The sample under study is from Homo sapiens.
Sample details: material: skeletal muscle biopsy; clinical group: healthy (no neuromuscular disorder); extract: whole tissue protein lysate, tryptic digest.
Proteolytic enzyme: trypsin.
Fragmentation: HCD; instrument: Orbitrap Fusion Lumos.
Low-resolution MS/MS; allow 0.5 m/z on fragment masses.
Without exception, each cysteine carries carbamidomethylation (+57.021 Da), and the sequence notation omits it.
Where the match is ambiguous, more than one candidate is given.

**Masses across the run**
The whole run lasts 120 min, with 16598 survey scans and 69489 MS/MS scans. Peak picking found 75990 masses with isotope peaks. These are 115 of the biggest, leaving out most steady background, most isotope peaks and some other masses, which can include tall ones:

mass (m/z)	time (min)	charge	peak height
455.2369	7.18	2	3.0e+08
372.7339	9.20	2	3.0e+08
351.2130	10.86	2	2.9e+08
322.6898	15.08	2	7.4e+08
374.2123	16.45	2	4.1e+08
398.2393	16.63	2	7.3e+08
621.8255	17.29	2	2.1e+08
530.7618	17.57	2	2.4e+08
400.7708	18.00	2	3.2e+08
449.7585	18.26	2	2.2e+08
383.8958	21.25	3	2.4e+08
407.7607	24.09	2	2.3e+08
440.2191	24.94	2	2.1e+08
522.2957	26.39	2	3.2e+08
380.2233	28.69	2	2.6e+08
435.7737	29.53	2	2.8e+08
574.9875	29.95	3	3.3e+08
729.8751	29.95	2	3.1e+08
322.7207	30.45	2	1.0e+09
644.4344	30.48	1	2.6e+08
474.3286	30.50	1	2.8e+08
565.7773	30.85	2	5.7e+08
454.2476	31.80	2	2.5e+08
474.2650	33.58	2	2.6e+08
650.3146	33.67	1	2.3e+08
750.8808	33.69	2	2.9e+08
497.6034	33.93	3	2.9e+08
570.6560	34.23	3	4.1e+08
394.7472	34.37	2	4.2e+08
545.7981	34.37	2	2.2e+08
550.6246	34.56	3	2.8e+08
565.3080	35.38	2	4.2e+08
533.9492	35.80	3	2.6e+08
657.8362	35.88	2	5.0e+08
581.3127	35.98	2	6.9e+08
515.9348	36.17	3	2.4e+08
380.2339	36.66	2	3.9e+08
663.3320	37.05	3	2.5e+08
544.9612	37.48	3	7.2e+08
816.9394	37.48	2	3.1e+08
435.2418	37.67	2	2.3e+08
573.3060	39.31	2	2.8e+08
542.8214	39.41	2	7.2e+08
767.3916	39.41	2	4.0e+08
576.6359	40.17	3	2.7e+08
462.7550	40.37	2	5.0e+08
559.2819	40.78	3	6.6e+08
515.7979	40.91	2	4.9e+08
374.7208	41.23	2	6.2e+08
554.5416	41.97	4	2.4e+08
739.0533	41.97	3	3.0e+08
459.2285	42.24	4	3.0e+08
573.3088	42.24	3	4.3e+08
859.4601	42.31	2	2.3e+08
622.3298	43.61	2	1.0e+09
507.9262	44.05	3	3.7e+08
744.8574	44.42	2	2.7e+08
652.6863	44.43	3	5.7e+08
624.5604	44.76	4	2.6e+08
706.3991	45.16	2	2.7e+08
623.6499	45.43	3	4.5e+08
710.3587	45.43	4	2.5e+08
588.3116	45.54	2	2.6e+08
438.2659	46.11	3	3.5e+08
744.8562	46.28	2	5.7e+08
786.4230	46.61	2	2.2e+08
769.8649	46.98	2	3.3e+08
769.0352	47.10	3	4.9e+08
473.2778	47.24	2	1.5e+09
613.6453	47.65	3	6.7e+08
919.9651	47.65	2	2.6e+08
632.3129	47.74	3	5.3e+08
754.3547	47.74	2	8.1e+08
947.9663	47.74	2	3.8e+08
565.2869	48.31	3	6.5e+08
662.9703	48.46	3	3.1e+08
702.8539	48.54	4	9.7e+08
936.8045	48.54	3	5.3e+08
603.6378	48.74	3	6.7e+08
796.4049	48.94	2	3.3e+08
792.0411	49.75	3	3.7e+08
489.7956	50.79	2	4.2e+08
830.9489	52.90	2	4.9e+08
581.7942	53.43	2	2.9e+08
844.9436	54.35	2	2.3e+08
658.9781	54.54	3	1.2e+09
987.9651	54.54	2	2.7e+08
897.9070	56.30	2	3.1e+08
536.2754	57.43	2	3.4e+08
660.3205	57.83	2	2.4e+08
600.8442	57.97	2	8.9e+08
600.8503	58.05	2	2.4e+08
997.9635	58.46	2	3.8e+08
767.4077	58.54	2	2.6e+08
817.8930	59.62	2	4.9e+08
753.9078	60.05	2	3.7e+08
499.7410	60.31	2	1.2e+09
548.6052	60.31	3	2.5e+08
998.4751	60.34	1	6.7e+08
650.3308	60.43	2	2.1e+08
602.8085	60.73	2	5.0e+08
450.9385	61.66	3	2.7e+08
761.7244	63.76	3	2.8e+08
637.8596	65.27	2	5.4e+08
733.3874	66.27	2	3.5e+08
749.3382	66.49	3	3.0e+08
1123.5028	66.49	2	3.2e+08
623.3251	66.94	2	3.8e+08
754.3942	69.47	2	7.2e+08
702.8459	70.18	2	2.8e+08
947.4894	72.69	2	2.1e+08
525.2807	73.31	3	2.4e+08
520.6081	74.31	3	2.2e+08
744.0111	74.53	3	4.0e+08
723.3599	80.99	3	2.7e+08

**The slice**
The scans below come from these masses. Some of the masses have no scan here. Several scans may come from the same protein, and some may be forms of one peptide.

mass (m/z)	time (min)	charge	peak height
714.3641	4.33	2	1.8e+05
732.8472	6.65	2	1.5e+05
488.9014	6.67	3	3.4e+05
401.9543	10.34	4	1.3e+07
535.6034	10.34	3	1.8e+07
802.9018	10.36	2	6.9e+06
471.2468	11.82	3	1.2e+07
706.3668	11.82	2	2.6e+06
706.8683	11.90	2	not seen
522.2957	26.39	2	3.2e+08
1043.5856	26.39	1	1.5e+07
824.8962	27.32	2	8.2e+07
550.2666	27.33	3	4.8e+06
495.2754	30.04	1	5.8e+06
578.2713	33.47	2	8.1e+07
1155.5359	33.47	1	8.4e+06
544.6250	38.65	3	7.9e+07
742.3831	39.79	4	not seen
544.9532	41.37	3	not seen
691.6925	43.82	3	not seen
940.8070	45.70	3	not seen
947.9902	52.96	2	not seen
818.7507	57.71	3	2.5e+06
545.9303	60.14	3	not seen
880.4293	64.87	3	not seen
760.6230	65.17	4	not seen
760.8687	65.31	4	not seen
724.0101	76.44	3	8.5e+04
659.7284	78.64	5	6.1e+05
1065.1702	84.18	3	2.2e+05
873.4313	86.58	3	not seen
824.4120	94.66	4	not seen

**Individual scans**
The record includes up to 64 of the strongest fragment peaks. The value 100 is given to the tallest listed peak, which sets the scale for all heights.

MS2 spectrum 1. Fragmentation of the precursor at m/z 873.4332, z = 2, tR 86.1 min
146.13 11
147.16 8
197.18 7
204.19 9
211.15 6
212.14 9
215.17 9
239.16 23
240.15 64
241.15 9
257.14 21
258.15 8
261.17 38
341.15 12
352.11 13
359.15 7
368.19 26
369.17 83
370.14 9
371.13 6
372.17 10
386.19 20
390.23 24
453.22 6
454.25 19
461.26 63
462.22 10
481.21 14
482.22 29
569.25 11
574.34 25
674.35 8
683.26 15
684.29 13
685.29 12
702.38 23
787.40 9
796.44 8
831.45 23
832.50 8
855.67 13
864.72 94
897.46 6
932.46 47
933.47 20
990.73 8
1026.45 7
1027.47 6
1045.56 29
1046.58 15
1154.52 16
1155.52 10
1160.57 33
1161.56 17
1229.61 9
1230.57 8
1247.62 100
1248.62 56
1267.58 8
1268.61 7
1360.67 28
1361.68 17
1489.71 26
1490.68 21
Sequences that fit:
1) QQEISDLTEQIAEGGK 99%
Protein: Myosin-1 (MYH1, P12882) (or a close relative)
Ion assignments:
  147.16 y1+
  204.19 y2+
  239.16 b2-H2O+
  240.15 b2-NH3+
  257.14 b2+
  261.17 y3+
  368.19 b3-H2O+
  369.17 b3-NH3+
  370.14 b3-NH3+ isotope
  372.17 y4-H2O+
  386.19 b3+
  390.23 y4+
  461.26 y5+
  462.22 y5+ isotope
  481.21 b4-H2O+
  482.22 b4-NH3+
  569.25 b5-NH3+
  574.34 y6+
  683.26 b6-H2O+
  702.38 y7+
  796.44 b7-H2O+
  831.45 y8+
  832.50 y8+ isotope
  864.72 p-H2O++
  897.46 b8-H2O+
  932.46 y9+
  933.47 y9+ isotope
  1026.45 b9-H2O+
  1045.56 y10+
  1046.58 y10+ isotope
  1154.52 b10-H2O+
  1160.57 y11+
  1161.56 y11+ isotope
  1229.61 y12-H2O+
  1247.62 y12+
  1248.62 y12+ isotope
  1267.58 b11-H2O+
  1360.67 y13+
  1361.68 y13+ isotope
  1489.71 y14+
  1490.68 y14+ isotope

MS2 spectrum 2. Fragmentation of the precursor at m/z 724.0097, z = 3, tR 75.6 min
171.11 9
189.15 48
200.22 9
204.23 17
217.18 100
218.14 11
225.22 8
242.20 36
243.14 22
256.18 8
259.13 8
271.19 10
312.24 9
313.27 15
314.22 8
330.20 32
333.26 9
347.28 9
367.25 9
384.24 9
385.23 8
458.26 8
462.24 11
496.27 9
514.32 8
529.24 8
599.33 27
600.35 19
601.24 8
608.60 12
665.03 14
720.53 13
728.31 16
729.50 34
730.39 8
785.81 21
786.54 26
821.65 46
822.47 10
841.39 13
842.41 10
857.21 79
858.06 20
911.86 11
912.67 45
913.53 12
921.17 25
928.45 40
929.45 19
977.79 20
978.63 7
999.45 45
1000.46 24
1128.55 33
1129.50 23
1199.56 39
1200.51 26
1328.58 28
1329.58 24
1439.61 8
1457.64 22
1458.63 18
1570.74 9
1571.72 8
Sequences that fit:
1) SELQAALEEAEASLEHEEGK 99%
Protein: Myosin-1 (MYH1, P12882)
Ion assignments:
  189.15 a2+
  204.23 y2+
  217.18 b2+
  312.24 b3-H2O+
  330.20 b3+
  333.26 y3+
  458.26 b4+
  462.24 y4+
  529.24 b5+
  599.33 y5+
  665.03 y12++
  720.53 y13-H2O++
  728.31 y6+
  729.50 y13++
  785.81 y14++
  786.54 b15++
  821.65 y15++
  841.39 y7+
  857.21 y16++
  921.17 y17++
  928.45 y8+
  929.45 y8+ isotope
  977.79 y18++
  999.45 y9+
  1000.46 y9+ isotope
  1128.55 y10+
  1129.50 y10+ isotope
  1199.56 y11+
  1200.51 y11+ isotope
  1328.58 y12+
  1439.61 y13-H2O+
  1457.64 y13+
  1458.63 y13+ isotope
  1570.74 y14+

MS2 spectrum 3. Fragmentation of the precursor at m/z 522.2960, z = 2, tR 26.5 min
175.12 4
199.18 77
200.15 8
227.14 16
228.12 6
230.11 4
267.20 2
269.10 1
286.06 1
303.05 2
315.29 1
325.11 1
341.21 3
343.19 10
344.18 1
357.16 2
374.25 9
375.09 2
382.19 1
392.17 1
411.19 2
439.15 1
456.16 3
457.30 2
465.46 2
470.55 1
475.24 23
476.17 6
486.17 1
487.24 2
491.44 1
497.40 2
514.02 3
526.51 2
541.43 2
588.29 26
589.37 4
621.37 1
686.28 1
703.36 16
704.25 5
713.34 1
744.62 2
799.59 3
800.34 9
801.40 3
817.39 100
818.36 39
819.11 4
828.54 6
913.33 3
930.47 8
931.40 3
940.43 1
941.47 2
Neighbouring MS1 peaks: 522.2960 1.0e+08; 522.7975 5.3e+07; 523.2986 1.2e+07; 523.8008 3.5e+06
Sequences that fit:
1) LINDLTAQR 99%
Protein: Myosin-1 (MYH1, P12882) (or a close relative)
Ion assignments:
  175.12 y1+
  199.18 a2+
  227.14 b2+
  303.05 y2+
  341.21 b3+
  343.19 y6-H2O++
  374.25 y3+
  375.09 y3+ isotope
  456.16 b4+
  475.24 y4+
  476.17 y4+ isotope
  588.29 y5+
  589.37 y5+ isotope
  703.36 y6+
  704.25 y6+ isotope
  800.34 y7-NH3+
  801.40 y7-NH3+ isotope
  817.39 y7+
  818.36 y7+ isotope
  930.47 y8+
  931.40 y8+ isotope

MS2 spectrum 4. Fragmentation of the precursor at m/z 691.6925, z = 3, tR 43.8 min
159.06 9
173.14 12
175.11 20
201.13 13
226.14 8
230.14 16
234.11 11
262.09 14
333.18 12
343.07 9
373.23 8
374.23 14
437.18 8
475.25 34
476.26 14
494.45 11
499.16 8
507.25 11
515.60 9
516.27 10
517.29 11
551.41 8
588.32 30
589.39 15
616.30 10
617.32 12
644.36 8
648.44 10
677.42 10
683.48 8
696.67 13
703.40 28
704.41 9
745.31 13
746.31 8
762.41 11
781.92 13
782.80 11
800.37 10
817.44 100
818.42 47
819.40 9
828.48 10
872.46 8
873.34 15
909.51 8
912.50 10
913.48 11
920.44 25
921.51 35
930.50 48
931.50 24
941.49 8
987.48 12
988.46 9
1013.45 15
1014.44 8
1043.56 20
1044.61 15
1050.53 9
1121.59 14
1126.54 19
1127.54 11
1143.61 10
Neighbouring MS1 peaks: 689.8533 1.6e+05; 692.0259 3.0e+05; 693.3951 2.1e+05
Compared with scan 3, the neutral mass is about 1029.48 Da heavier. Recurring here: scan 3's y1+, y3+, y4+, y5+, y6+, y7+ and y8+.
Sequences that fit:
1) TKEEEQQR(cit)LINDLTAQR 99%
Protein: Myosin-1 (MYH1, P12882) (or a close relative)
Ion assignments:
  175.11 y1+
  230.14 b2+
  373.23 b6++
  374.23 y3+
  437.18 b7++
  475.25 y4+
  476.26 y4+ isotope
  588.32 y5+
  589.39 y5+ isotope
  617.32 b5+
  703.40 y6+
  704.41 y6+ isotope
  745.31 b6+
  746.31 b6+ isotope
  800.37 y7-NH3+ or b13++
  817.44 y7+
  818.42 y7+ isotope
  873.34 b7+
  912.50 y8-H2O+
  913.48 y8-NH3+ or y15-H2O++
  930.50 y8+
  931.50 y8+ isotope
  1043.56 y9+
  1044.61 y9+ isotope
  1143.61 b9+

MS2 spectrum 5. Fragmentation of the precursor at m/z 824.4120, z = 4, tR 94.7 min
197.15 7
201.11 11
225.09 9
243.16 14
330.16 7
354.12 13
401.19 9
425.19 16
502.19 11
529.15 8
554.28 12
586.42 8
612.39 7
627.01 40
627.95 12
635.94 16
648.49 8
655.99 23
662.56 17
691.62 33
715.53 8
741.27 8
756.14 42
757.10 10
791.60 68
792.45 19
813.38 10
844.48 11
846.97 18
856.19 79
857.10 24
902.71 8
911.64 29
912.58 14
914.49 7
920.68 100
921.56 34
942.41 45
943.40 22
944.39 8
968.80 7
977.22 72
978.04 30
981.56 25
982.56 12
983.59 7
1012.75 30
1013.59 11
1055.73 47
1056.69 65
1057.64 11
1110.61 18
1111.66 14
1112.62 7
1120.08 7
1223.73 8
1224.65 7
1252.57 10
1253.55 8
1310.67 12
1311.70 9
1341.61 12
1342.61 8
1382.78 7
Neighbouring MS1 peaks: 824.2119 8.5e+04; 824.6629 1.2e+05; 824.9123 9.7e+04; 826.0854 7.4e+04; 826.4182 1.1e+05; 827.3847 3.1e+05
Sequences that fit:
1) QVEQ(deam)EKSELQAALEEAEASLEHEEGKILR 30%
2) QVEQEKSELQAALEEAEASLEHEEGKILR with an M+1 precursor 25%
3) Q(deam)VEQEKSELQAALEEAEASLEHEEGKILR 20%
4) QVEQEKSELQ(deam)AALEEAEASLEHEEGKILR 5%
Protein: Myosin-1 (MYH1, P12882)
Ion assignments (first sequence):
  201.11 y3++
  401.19 y3+
  586.42 y5+
  612.39 y10++
  655.99 y11++
  691.62 y12++
  715.53 y6+
  756.14 y13++
  791.60 y14++
  813.38 b7-NH3+
  844.48 y7+
  846.97 y15-H2O++
  856.19 y15++
  911.64 y16-H2O++
  920.68 y16++
  942.41 b8-NH3+
  943.40 b8-NH3+ isotope
  977.22 y17++
  981.56 y8+
  982.56 y8+ isotope
  1012.75 y18++
  1056.69 y28+++
  1110.61 y9+
  1111.66 y9+ isotope
  1223.73 y10+
  1224.65 y10+ isotope
  1310.67 y11+
  1311.70 y11+ isotope

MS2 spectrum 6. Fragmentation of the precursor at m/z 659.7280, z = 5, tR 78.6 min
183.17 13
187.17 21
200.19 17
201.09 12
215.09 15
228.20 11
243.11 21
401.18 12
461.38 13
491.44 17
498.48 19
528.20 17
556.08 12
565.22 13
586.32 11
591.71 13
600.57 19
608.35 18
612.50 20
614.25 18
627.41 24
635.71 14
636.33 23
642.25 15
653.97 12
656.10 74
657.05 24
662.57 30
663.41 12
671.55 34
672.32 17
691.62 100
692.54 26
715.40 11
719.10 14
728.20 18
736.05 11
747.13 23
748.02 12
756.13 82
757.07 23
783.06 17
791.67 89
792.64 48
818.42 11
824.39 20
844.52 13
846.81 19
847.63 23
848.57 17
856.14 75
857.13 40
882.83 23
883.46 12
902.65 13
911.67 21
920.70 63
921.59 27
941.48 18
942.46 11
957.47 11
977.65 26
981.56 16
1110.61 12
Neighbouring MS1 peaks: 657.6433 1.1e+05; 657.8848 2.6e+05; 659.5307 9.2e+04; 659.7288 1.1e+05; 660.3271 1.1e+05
Sequences that fit:
1) QVEQ(deam)EKSELQAALEEAEASLEHEEGKILR 35%
2) QVEQEKSELQ(deam)AALEEAEASLEHEEGKILR 25%
3) Q(deam)VEQEKSELQAALEEAEASLEHEEGKILR 10%
Protein: Myosin-1 (MYH1, P12882), if the peptide is right
Ion assignments (first sequence):
  200.19 a2+
  228.20 b2+
  401.18 y3+
  491.44 y8++
  586.32 y5+
  612.50 y10++
  614.25 y16+++
  636.33 b11++
  691.62 y12++
  715.40 y6+
  756.13 y13++
  791.67 y14++
  844.52 y7+
  856.14 y15++
  920.70 y16++
  941.48 b8-H2O+
  942.46 b8-H2O+ isotope
  957.47 b17++
  981.56 y8+
  1110.61 y9+

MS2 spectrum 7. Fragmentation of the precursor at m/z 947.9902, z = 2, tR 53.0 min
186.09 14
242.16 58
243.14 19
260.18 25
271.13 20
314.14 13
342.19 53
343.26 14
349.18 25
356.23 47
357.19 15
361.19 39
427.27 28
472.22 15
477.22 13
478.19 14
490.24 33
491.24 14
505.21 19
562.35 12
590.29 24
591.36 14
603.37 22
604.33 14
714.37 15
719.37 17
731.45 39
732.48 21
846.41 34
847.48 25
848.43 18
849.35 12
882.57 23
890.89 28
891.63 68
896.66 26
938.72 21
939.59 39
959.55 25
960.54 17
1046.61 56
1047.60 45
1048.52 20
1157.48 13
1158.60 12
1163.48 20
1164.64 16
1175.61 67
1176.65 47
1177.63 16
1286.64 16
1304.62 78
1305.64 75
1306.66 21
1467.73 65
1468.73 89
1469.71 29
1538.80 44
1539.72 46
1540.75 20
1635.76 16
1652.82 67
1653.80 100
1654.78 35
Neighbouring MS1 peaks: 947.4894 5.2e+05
Sequences that fit:
1) IKNAYEESLDQLETLK with an M+1 precursor 85%
Protein: Myosin-1 (MYH1, P12882) (or a close relative)
Ion assignments:
  242.16 b2+
  260.18 y2+
  356.23 b3+
  357.19 b3+ isotope
  361.19 y3+
  427.27 b4+
  490.24 y4+
  491.24 y4+ isotope
  562.35 a5+
  590.29 b5+
  603.37 y5+
  714.37 y6-NH3+
  719.37 b6+
  731.45 y6+
  732.48 y6+ isotope
  846.41 y7+
  848.43 b7+
  849.35 b7+ isotope
  890.89 y15++
  938.72 p-H2O++
  959.55 y8+
  960.54 y8+ isotope
  1046.61 y9+
  1047.60 y9+ isotope
  1163.48 b10+
  1164.64 b10+ isotope
  1175.61 y10+
  1176.65 y10+ isotope
  1286.64 y11-H2O+
  1304.62 y11+
  1305.64 y11+ isotope
  1467.73 y12+
  1538.80 y13+
  1539.72 y13+ isotope
  1635.76 y14-NH3+
  1652.82 y14+

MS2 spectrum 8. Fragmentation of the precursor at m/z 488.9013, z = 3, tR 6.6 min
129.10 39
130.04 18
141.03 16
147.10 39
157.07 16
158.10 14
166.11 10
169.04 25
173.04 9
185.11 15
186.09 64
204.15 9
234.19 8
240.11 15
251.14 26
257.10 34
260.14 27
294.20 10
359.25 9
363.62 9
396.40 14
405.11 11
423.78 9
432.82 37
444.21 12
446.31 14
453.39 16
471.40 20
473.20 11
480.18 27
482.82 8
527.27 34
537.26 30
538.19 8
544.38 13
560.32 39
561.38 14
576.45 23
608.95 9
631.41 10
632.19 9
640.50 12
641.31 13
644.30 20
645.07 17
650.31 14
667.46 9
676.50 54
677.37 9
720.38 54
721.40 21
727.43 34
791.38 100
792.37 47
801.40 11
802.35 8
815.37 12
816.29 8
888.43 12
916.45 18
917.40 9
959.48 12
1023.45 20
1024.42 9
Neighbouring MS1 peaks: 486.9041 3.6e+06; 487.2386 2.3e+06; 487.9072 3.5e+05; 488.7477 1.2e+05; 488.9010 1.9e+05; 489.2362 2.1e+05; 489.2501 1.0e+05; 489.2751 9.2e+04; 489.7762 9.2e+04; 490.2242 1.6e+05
Sequences that fit:
1) IAEKDEEIDQM(ox)K 99%
Protein: Myosin-1 (MYH1, P12882)
Ion assignments:
  129.10 y1-H2O+
  147.10 y1+
  157.07 a2+
  185.11 b2+
  294.20 y2+
  537.26 y4+
  538.19 y4+ isotope
  576.45 y9++
  650.31 y5+
  676.50 y11++
  815.37 b7+
  816.29 b7+ isotope
  1023.45 y8+
  1024.42 y8+ isotope

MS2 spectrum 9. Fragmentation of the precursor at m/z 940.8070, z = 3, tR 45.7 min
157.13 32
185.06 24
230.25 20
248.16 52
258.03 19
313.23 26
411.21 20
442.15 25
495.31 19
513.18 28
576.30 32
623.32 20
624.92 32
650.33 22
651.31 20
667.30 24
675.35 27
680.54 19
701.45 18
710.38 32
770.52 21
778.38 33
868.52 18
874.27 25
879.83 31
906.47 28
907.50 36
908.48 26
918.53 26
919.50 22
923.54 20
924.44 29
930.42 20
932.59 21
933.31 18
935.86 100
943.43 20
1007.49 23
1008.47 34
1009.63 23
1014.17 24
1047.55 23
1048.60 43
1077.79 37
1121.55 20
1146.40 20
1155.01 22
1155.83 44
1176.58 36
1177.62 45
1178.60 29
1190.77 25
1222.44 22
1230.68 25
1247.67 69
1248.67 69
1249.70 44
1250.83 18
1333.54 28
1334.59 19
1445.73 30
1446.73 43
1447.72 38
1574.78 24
Sequences that fit:
1) ALQEAHQQTLDD(-h2o)LQAEEDKVNTLTK 45%
2) ALQEAHQQTLD(-h2o)DLQAEEDKVNTLTK 45%
Protein: Myosin-1 (MYH1, P12882) (or a close relative)
Ion assignments (first sequence):
  157.13 a2+
  185.06 b2+
  248.16 y2+
  313.23 b3+
  442.15 b4+
  495.31 b5-H2O+ or b9-H2O++
  513.18 b5+
  576.30 y5+
  650.33 b6+
  667.30 b12++
  675.35 y6+
  778.38 b7+
  879.83 y23+++
  906.47 b8+
  907.50 y16++
  918.53 y8+
  943.43 b17-NH3++ or b17-H2O++
  1007.49 b9+
  1047.55 y9+
  1155.01 y20++
  1176.58 y10+
  1230.68 b22++ or y11-NH3+
  1247.67 y11+
  1248.67 y11+ isotope
  1445.73 b13+

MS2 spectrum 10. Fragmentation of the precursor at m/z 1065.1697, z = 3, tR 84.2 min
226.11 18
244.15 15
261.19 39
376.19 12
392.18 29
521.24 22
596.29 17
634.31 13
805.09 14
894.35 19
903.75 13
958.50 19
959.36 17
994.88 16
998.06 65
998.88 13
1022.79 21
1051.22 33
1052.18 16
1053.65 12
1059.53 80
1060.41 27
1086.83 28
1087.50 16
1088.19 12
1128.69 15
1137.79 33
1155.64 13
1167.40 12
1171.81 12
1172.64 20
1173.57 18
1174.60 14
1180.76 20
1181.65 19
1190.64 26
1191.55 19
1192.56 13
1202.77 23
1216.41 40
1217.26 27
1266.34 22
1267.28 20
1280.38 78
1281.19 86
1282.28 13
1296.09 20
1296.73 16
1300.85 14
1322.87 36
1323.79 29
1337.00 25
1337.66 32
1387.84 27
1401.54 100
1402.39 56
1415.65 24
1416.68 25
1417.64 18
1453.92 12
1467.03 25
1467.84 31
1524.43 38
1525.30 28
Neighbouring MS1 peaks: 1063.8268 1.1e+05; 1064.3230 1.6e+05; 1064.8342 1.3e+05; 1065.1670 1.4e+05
Sequences that fit:
1) SDLSRELEEISERLEEAGGATSAQ(deam)IEMNK 30%
Protein: Myosin-1 (MYH1, P12882) (or a close relative), if the peptide is right
Ion assignments:
  244.15 y2-NH3+
  261.19 y2+
  392.18 y3+
  521.24 y4+
  634.31 y5+
  894.35 b15++ or y17-H2O++
  903.75 y17++
  958.50 b16++
  998.06 y27+++
  1022.79 b18++
  1051.22 b19++
  1086.83 b20++
  1155.64 b10-NH3+
  1171.81 b22-H2O++
  1172.64 b10+
  1173.57 b10+ isotope
  1180.76 b22++
  1190.64 y12-NH3+
  1191.55 y12-NH3+ isotope
  1216.41 b23++
  1280.38 b24++
  1337.00 b25++
  1401.54 b26++
  1467.03 b27++
  1524.43 b28++

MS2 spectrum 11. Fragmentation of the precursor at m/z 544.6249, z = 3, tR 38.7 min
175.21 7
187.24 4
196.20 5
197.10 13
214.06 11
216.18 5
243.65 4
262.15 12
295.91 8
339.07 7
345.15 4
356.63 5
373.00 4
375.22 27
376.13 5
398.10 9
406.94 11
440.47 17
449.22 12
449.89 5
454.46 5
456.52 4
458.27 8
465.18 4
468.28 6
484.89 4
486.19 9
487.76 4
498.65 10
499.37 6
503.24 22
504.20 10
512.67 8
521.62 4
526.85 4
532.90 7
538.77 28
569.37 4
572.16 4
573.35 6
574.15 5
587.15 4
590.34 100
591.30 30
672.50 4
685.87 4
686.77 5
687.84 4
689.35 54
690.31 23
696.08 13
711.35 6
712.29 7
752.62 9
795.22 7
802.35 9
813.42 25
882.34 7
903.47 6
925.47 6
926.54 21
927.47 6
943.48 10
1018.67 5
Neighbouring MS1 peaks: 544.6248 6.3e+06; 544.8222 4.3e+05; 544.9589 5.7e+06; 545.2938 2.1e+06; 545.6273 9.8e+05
Sequences that fit:
1) QLDEKDTLVSQLSR 99%
Protein: Myosin-1 (MYH1, P12882)
Ion assignments:
  175.21 y1+
  214.06 a2+
  262.15 y2+
  295.91 y5++
  345.15 y6++
  375.22 y3+
  376.13 y3+ isotope
  468.28 b4-H2O+
  486.19 b4+
  503.24 y4+
  504.20 y4+ isotope
  538.77 p-H2O+++
  590.34 y5+
  591.30 y5+ isotope
  685.87 b12++
  689.35 y6+
  690.31 y6+ isotope
  696.08 y12++
  711.35 b6-H2O+
  712.29 b6-NH3+
  752.62 y13++
  802.35 y7+ or a7+
  903.47 y8+
  925.47 b8-H2O+
  943.48 b8+
  1018.67 y9+

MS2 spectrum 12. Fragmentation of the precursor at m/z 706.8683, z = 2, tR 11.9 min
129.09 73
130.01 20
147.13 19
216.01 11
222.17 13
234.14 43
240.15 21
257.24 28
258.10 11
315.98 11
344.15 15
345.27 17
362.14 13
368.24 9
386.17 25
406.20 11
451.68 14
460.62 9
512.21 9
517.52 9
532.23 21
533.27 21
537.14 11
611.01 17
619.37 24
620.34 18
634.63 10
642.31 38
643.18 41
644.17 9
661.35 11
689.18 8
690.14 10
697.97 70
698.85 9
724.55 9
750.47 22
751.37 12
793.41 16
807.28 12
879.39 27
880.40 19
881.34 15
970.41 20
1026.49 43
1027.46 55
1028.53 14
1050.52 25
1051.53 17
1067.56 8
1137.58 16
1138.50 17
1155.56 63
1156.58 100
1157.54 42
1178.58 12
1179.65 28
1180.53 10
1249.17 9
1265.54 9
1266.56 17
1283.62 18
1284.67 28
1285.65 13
Sequences that fit:
1) KKEFEMSGLQSK with an M+1 precursor 99%
Protein: Myosin-1 (MYH1, P12882)
Ion assignments:
  129.09 y1-H2O+
  147.13 y1+
  234.14 y2+
  240.15 b2-NH3+
  257.24 b2+
  344.15 y3-H2O+
  362.14 y3+
  368.24 b3-H2O+
  386.17 b3+
  532.23 y5+
  533.27 b4+
  619.37 y6+
  642.31 y11++
  750.47 y7+
  751.37 y7+ isotope
  793.41 b6+
  879.39 y8+
  1026.49 y9+
  1050.52 b9+
  1051.53 b9+ isotope
  1138.50 y10-NH3+
  1155.56 y10+
  1178.58 b10+
  1265.54 b11+
  1266.56 y11-NH3+
  1283.62 y11+

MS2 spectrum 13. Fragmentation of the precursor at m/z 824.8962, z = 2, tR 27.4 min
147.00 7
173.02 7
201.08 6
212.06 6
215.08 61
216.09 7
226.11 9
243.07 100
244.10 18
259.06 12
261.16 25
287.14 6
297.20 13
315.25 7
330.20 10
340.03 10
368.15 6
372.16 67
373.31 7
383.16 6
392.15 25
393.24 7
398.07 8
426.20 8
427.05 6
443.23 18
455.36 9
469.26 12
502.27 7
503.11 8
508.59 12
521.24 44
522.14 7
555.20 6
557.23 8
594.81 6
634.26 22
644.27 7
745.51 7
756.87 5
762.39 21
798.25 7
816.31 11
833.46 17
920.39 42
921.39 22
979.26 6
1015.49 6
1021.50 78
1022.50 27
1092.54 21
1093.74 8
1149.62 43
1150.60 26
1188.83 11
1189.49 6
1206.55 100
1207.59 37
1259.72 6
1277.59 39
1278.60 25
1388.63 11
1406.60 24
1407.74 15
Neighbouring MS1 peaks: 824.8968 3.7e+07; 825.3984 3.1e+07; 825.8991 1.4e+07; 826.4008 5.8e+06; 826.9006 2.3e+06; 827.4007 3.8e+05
Sequences that fit:
1) LEEAGGATSAQIEMNK 99%
Protein: Myosin-1 (MYH1, P12882) (or a close relative)
Ion assignments:
  147.00 y1+
  215.08 a2+
  226.11 b2-NH3+
  243.07 b2+
  261.16 y2+
  372.16 b3+
  373.31 b3+ isotope
  392.15 y3+
  393.24 y3+ isotope
  426.20 b4-NH3+
  443.23 b4+
  502.27 y9-H2O++
  521.24 y4+
  522.14 y4+ isotope
  557.23 b6+
  594.81 y12-H2O++
  634.26 y5+
  762.39 y6+
  798.25 b9-H2O+
  833.46 y7+
  920.39 y8+
  921.39 y8+ isotope
  1015.49 b11+
  1021.50 y9+
  1022.50 y9+ isotope
  1092.54 y10+
  1149.62 y11+
  1150.60 y11+ isotope
  1189.49 y12-NH3+
  1206.55 y12+
  1207.59 y12+ isotope
  1259.72 y13-H2O+
  1277.59 y13+
  1278.60 y13+ isotope
  1388.63 b14+
  1406.60 y14+
  1407.74 y14+ isotope

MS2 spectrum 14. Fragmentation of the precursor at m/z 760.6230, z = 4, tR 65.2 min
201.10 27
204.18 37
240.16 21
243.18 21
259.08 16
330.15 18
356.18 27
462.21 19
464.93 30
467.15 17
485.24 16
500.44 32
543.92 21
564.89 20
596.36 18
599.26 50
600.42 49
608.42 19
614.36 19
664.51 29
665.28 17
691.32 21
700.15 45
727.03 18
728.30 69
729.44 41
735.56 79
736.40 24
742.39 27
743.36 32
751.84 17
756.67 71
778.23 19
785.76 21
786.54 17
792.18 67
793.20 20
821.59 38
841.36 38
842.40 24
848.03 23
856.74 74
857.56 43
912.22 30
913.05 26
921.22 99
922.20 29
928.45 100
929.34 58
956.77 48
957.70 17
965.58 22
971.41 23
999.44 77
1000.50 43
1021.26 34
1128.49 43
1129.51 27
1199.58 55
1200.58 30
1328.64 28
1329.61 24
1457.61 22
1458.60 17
Compared with scan 2, this peptide measures about 869.46 Da heavier. Recurring here: scan 2's y7+, y8+, y9+, y10+, y12+, y13+, y14++ and y15++.
Sequences that fit:
1) KQVEQEKSELQAALEEAEASLEHEEGK 99%
Protein: Myosin-1 (MYH1, P12882)
Ion assignments:
  204.18 y2+
  240.16 b2-NH3+
  243.18 b4++
  356.18 b3+
  462.21 y4+
  464.93 y8++
  485.24 b4+
  500.44 y9++
  543.92 b9++
  564.89 y10++
  596.36 b5-NH3+
  599.26 y5+
  614.36 y17+++ or b16+++
  664.51 b11++
  700.15 b12++
  728.30 y6+
  735.56 b13++
  742.39 b6+
  785.76 y14++
  792.18 b14++
  821.59 y15++
  841.36 y7+
  842.40 y7+ isotope
  856.74 b15++ or y16++
  921.22 y17++ or b16++
  928.45 y8+
  929.34 y8+ isotope
  956.77 b17++
  971.41 y26+++
  999.44 y9+
  1000.50 y9+ isotope
  1021.26 b18++
  1128.49 y10+
  1129.51 y10+ isotope
  1199.58 y11+ or b10+
  1328.64 y12+
  1329.61 y12+ isotope
  1457.61 y13+
  1458.60 y13+ isotope

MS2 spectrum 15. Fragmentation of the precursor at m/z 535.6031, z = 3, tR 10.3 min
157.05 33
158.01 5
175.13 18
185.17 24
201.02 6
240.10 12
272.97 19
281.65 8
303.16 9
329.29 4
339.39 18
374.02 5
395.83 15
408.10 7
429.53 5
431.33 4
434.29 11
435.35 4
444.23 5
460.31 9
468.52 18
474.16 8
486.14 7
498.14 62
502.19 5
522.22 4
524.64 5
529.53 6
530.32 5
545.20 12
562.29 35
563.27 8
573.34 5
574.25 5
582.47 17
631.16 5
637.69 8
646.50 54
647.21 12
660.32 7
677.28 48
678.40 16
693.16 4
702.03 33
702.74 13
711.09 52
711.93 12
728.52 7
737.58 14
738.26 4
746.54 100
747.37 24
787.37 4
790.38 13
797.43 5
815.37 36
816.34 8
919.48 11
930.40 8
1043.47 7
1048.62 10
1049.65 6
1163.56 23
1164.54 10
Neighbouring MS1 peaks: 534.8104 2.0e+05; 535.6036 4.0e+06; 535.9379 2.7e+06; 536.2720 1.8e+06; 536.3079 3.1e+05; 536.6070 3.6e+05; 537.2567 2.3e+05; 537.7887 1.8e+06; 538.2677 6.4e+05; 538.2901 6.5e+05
Relative to scan 8, the neutral mass is about 140.11 Da heavier. Shared peaks include scan 8's b2+ and b7+. Shifted by that mass, divided by the ion's charge: scan 8's y2+ to 434.29 (y3+ here), y4+ to 677.28 (y5+ here), y5+ to 790.38 (y6+ here), y8+ to 1163.56 (y9+ here), y9++ to 646.50 (y10++ here).
Sequences that fit:
1) IAEKDEEIDQMKR 99%
Protein: Myosin-1 (MYH1, P12882)
Ion assignments:
  157.05 a2+ or y1-H2O+
  175.13 y1+
  185.17 b2+
  281.65 y4++
  303.16 y2+
  339.39 y5++
  395.83 y6++
  408.10 b7++
  434.29 y3+
  435.35 y3+ isotope
  460.31 y7++
  498.14 y12+++
  522.22 b9++
  545.20 y4-NH3+
  562.29 y4+
  563.27 y4+ isotope
  573.34 y9-H2O++
  582.47 y9++
  646.50 y10++
  660.32 y5-NH3+
  677.28 y5+
  678.40 y5+ isotope
  702.03 y11-H2O++
  711.09 y11++
  737.58 y12-H2O++
  746.54 y12++
  790.38 y6+
  797.43 b7-H2O+
  815.37 b7+
  816.34 b7+ isotope
  919.48 y7+
  1043.47 b9+
  1048.62 y8+
  1049.65 y8+ isotope
  1163.56 y9+
  1164.54 y9+ isotope

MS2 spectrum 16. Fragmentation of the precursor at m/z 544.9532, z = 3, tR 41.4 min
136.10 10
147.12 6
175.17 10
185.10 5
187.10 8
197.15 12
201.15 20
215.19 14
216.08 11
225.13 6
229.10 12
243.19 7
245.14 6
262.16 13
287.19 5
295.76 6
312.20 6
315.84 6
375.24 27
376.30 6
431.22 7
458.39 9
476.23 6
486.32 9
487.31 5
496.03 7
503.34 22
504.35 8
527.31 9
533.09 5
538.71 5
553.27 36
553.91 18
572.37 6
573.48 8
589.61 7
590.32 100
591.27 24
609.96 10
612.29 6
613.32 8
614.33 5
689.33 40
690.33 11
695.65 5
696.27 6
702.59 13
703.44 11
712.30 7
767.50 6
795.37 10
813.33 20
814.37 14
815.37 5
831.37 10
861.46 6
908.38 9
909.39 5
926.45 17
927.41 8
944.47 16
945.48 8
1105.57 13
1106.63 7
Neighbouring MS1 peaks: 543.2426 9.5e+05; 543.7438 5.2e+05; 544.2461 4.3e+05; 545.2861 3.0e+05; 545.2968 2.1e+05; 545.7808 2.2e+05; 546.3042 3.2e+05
Against scan 11, the neutral mass is about 0.98 Da heavier. Shared peaks include scan 11's y1+, y2+, y3+, y4+, y5+, y5++ and y6+.
Sequences that fit:
1) Q(deam)LDEKDTLVSQLSR 98%
Protein: Myosin-1 (MYH1, P12882)
Ion assignments:
  175.17 y1+
  215.19 a2+
  225.13 b2-H2O+
  243.19 b2+
  245.14 y2-NH3+
  262.16 y2+
  295.76 y5++
  375.24 y3+
  376.30 y3+ isotope
  486.32 y4-NH3+
  503.34 y4+
  504.35 y4+ isotope
  572.37 y5-H2O+
  590.32 y5+
  591.27 y5+ isotope
  689.33 y6+
  690.33 y6+ isotope
  712.30 b6-H2O+
  813.33 b7-H2O+
  831.37 b7+
  926.45 b8-H2O+
  944.47 b8+
  945.48 b8+ isotope

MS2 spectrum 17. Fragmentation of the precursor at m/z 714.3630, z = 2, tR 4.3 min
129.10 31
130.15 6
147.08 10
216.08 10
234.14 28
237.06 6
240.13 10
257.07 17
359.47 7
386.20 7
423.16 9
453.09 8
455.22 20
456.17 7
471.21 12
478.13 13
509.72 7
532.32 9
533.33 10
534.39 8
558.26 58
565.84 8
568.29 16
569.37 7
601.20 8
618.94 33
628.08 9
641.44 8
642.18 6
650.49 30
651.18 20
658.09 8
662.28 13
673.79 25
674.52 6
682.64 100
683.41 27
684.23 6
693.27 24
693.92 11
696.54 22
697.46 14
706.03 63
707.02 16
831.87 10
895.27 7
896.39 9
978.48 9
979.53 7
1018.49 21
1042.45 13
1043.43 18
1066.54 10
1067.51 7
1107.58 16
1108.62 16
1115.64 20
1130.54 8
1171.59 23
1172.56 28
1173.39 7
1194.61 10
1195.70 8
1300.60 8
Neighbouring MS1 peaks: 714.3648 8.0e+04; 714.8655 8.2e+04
Sequences that fit:
1) KKEFEM(ox)SGLQSK 99%
Protein: Myosin-1 (MYH1, P12882)
Ion assignments:
  129.10 y1-H2O+
  147.08 y1+
  216.08 y2-H2O+
  234.14 y2+
  240.13 b2-NH3+
  257.07 b2+
  386.20 b3+
  532.32 y5+
  533.33 b4+
  601.20 y6-H2O+
  618.94 y6+
  650.49 y11++
  662.28 b5+
  895.27 y8+
  896.39 b7+
  1042.45 y9+
  1066.54 b9+
  1067.51 b9+ isotope
  1171.59 y10+
  1194.61 b10+
  1195.70 b10+ isotope

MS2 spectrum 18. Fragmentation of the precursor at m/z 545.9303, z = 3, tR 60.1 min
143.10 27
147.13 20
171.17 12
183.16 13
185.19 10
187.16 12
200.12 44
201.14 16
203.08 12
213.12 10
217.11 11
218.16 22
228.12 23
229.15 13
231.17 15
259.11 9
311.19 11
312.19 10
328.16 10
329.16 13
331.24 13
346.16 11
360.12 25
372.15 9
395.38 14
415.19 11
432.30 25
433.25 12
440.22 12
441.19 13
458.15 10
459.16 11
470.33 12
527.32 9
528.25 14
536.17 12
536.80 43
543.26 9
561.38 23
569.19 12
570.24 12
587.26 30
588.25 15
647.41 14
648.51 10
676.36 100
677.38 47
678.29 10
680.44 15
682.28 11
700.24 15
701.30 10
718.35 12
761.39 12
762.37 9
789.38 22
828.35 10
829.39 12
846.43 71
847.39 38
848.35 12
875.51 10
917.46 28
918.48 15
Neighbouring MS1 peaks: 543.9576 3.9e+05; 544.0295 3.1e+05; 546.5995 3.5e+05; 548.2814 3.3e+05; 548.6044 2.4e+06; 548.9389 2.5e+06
Sequences that fit:
1) N(deam)LTEEMAGLDETIAK 20%
2) NLTEEMAGLDETIAK with an M+1 precursor 15%
Protein: Myosin-1 (MYH1, P12882) (or a close relative), if the peptide is right
Ion assignments (first sequence):
  147.13 y1+
  200.12 y2-H2O+
  218.16 y2+
  331.24 y3+
  395.38 y7++
  432.30 y4+
  441.19 b4-H2O+
  459.16 b4+ or y9++
  561.38 y5+
  570.24 b5-H2O+
  676.36 y6+
  677.38 y6+ isotope
  789.38 y7+
  829.39 b8-H2O+ or y8-NH3+
  846.43 y8+
  917.46 y9+
  918.48 y9+ isotope

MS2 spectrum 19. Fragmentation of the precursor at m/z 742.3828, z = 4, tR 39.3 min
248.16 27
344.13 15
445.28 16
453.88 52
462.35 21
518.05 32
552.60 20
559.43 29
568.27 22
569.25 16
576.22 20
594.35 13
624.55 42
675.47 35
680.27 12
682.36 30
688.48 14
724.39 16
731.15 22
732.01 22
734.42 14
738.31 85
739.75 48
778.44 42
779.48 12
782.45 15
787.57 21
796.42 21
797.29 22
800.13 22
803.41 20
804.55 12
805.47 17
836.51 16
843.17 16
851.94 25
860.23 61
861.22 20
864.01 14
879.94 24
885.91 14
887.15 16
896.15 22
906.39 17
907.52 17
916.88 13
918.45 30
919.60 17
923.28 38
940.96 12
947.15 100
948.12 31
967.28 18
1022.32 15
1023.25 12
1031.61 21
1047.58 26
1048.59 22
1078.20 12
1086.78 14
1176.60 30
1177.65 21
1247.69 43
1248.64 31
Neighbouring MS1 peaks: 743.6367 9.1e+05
Sequences that fit:
1) KALQEAHQQTLDDLQAEEDKVNTLTK 99%
Protein: Myosin-1 (MYH1, P12882) (or a close relative)
Ion assignments:
  248.16 y2+
  445.28 y4-NH3+
  453.88 b8++
  462.35 y4+
  518.05 b9++
  576.22 y5+
  675.47 y6+
  688.48 y12++
  739.75 b13++
  778.44 b7+
  779.48 b7+ isotope
  787.57 b14-H2O++
  796.42 b14++
  803.41 y7+
  804.55 y7+ isotope
  860.23 y15++
  887.15 b16-H2O++
  896.15 b16++
  906.39 b8+
  907.52 y16-H2O++ or b24+++
  918.45 y8+
  919.60 y8+ isotope
  923.28 y24+++
  947.15 y25+++
  967.28 y17++
  1047.58 y9+
  1048.59 y9+ isotope
  1176.60 y10+
  1177.65 y10+ isotope
  1247.69 y11+

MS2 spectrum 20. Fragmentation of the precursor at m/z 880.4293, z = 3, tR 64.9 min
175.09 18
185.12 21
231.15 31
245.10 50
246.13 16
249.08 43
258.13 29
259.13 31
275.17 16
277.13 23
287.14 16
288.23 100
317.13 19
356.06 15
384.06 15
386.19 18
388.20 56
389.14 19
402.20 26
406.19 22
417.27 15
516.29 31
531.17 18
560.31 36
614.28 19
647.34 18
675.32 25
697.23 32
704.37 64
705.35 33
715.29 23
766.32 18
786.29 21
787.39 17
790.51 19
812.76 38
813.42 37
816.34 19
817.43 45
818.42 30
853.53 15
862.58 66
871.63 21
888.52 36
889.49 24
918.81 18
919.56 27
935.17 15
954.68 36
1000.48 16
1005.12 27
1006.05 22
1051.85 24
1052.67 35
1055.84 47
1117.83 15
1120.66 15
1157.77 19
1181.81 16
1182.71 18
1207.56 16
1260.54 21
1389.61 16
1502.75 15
Sequences that fit:
1) EFEMSGLQSKIEDEQALGMQLQK 99%
Protein: Myosin-1 (MYH1, P12882)
Ion assignments:
  249.08 a2+
  258.13 y2-NH3+
  259.13 b2-H2O+ or y4++
  275.17 y2+
  277.13 b2+
  388.20 y3+
  389.14 y3+ isotope
  406.19 b3+
  516.29 y4+
  647.34 y5+
  704.37 y6+
  705.35 y6+ isotope
  766.32 a7+
  812.76 b14++
  816.34 y14++
  817.43 y7+
  818.42 y7+ isotope
  888.52 y8+
  889.49 y8+ isotope
  1051.85 y19++
  1117.83 y20++ or b20-H2O++
  1260.54 y11+
  1389.61 y12+
  1502.75 y13+

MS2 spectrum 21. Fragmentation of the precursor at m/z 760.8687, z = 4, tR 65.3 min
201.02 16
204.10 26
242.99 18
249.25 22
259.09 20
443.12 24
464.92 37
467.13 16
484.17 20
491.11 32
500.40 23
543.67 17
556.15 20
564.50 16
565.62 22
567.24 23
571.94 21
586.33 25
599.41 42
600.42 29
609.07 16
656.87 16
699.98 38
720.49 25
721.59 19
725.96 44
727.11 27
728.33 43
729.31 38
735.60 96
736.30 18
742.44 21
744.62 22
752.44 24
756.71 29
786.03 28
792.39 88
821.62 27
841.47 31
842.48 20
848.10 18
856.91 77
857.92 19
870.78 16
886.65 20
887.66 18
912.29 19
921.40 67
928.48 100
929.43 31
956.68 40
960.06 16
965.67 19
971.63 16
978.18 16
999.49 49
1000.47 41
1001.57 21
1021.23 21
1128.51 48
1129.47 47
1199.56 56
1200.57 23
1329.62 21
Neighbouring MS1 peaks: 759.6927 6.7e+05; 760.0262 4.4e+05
Compared with scan 14, the neutral mass is about 0.98 Da heavier. The peaks in common include scan 14's y8+, y8++, y9+, y9++, y10+, y14++, y15++ and y26+++.
Sequences that fit:
1) KQVEQEKSELQ(deam)AALEEAEASLEHEEGK 85%
2) KQVEQEKSELQAALEEAEASLEHEEGK with an M+1 precursor 5%
Protein: Myosin-1 (MYH1, P12882)
Ion assignments (first sequence):
  204.10 y2+
  464.92 y8++
  491.11 b13+++
  500.40 y9++
  571.94 y16+++ or b15+++
  599.41 y5+
  720.49 y13-H2O++
  728.33 y6+
  736.30 b13++
  742.44 b6+
  756.71 p-H2O++++
  786.03 y14++
  792.39 b14++
  821.62 y15++
  841.47 y7+
  842.48 y7+ isotope
  848.10 b15-H2O++ or y16-H2O++
  856.91 y16++ or b15++
  921.40 y17++ or b16++
  928.48 y8+
  929.43 y8+ isotope
  965.67 b26+++ or y26-H2O+++
  971.63 y26+++
  978.18 y18++
  999.49 y9+
  1128.51 y10+
  1199.56 y11+
  1200.57 y11+ isotope

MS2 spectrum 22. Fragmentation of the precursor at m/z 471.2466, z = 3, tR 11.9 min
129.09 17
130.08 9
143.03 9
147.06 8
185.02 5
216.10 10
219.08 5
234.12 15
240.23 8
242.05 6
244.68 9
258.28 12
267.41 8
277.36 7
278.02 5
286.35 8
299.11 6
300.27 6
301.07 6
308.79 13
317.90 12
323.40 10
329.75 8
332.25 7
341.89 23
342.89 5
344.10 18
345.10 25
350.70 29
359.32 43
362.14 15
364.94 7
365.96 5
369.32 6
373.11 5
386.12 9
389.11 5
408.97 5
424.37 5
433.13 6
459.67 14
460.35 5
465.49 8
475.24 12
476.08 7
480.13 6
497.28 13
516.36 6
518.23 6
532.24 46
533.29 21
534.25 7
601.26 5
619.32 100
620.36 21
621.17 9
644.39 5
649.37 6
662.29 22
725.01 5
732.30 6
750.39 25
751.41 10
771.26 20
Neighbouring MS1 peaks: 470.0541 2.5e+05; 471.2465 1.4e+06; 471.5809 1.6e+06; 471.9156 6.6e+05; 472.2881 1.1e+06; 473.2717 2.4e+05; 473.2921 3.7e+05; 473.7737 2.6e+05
Against scan 17, the neutral mass is about 15.99 Da lighter. Shared peaks include that scan's b3+, b5+, y1+, y2+, y5+ and y6+.
Sequences that fit:
1) KKEFEMSGLQSK 99%
Protein: Myosin-1 (MYH1, P12882)
Ion assignments:
  129.09 y1-H2O+ or b2++
  147.06 y1+
  216.10 y2-H2O+
  234.12 y2+
  267.41 b4++
  362.14 y3+
  386.12 b3+
  475.24 y4+
  532.24 y5+
  601.26 y6-H2O+
  619.32 y6+
  620.36 y6+ isotope
  644.39 b5-H2O+
  662.29 b5+
  732.30 y7-H2O+
  750.39 y7+
  751.41 y7+ isotope

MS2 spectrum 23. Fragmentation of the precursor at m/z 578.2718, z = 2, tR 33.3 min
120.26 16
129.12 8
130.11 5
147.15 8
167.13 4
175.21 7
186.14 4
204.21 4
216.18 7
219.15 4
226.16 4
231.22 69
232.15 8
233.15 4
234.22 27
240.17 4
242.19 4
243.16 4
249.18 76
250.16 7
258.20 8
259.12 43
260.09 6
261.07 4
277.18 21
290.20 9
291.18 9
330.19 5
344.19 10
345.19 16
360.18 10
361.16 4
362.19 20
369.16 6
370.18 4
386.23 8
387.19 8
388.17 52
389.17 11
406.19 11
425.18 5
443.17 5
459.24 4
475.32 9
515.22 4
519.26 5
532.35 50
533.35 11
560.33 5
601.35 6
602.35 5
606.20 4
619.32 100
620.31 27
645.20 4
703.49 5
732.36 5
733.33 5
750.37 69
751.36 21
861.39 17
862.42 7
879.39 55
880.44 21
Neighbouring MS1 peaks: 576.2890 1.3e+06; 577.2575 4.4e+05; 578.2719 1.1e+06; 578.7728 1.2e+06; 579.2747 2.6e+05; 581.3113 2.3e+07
Compared with scan 22, this peptide measures about 256.19 Da lighter. Shared peaks include that scan's y1+, y2+, y3+, y4+, y5+, y6+ and y7+. Moved by the same mass: scan 22's b5+ to 406.19 (b3+ here).
Sequences that fit:
1) EFEMSGLQSK 99%
Protein: Myosin-1 (MYH1, P12882)
Ion assignments:
  120.26 immonium F
  129.12 y1-H2O+
  147.15 y1+
  216.18 y2-H2O+
  234.22 y2+
  249.18 a2+
  259.12 b2-H2O+
  277.18 b2+
  344.19 y3-H2O+
  345.19 y3-NH3+
  362.19 y3+
  388.17 b3-H2O+
  389.17 b3-H2O+ isotope
  406.19 b3+
  475.32 y4+
  515.22 y5-NH3+
  519.26 b4-H2O+
  532.35 y5+
  533.35 y5+ isotope
  601.35 y6-H2O+
  606.20 b5-H2O+
  619.32 y6+
  620.31 y6+ isotope
  732.36 y7-H2O+
  733.33 y7-NH3+
  750.37 y7+
  751.36 y7+ isotope
  861.39 y8-H2O+
  879.39 y8+
  880.44 y8+ isotope

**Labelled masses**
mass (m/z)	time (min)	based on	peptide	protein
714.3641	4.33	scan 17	KKEFEM(ox)SGLQSK	MYH1
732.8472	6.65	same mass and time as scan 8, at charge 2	IAEKDEEIDQM(ox)K	MYH1
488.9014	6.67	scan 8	IAEKDEEIDQM(ox)K	MYH1
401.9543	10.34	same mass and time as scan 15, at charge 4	IAEKDEEIDQMKR	MYH1
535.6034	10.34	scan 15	IAEKDEEIDQMKR	MYH1
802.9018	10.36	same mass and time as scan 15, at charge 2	IAEKDEEIDQMKR	MYH1
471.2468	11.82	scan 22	KKEFEMSGLQSK	MYH1
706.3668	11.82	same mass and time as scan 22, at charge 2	KKEFEMSGLQSK	MYH1
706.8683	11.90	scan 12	KKEFEMSGLQSK with an M+1 precursor	MYH1
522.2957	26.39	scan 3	LINDLTAQR	MYH1 (or a close relative)
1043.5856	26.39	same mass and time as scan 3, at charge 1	LINDLTAQR	MYH1 (or a close relative)
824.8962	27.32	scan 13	LEEAGGATSAQIEMNK	MYH1 (or a close relative)
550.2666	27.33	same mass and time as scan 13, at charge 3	LEEAGGATSAQIEMNK	MYH1 (or a close relative)
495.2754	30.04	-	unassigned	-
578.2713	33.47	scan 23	EFEMSGLQSK	MYH1
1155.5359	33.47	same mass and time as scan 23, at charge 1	EFEMSGLQSK	MYH1
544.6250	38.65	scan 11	QLDEKDTLVSQLSR	MYH1
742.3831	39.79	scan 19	KALQEAHQQTLDDLQAEEDKVNTLTK	MYH1 (or a close relative)
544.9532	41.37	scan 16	Q(deam)LDEKDTLVSQLSR	MYH1
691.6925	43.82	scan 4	TKEEEQQR(cit)LINDLTAQR	MYH1 (or a close relative)
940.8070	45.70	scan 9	ALQEAHQQTLDD(-h2o)LQAEEDKVNTLTK (site uncertain)	MYH1 (or a close relative)
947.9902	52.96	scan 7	IKNAYEESLDQLETLK with an M+1 precursor	MYH1 (or a close relative)
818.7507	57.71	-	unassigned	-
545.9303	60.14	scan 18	N(deam)LTEEMAGLDETIAK (only a guess)	MYH1 (or a close relative), if the peptide is right
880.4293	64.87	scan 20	EFEMSGLQSKIEDEQALGMQLQK	MYH1
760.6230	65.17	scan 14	KQVEQEKSELQAALEEAEASLEHEEGK	MYH1
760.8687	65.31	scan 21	KQVEQEKSELQ(deam)AALEEAEASLEHEEGK	MYH1
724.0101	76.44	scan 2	SELQAALEEAEASLEHEEGK	MYH1
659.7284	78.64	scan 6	QVEQ(deam)EKSELQAALEEAEASLEHEEGKILR (only a guess)	MYH1, if the peptide is right
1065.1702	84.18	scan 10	SDLSRELEEISERLEEAGGATSAQ(deam)IEMNK (only a guess)	MYH1 (or a close relative), if the peptide is right
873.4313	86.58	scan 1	QQEISDLTEQIAEGGK	MYH1 (or a close relative)
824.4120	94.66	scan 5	QVEQ(deam)EKSELQAALEEAEASLEHEEGKILR (modification uncertain)	MYH1

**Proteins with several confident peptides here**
- Scans 1, 2, 3, 4, 5, 7, 8, 9, 11, 12, 13, 14, 15, 16, 17, 19, 20, 21, 22 and 23: 16 peptides of Myosin-1 (MYH1, P12882). These scans cover residues 1001-1026, 1086-1110, 1154-1169, 1265-1281, 1294-1307, 1488-1503, 1510-1525, 1535-1564 and 1580-1592 of its 1939 residues. 7 of the peptides could also come from a close relative. Scans 6, 10 and 18 may belong here too.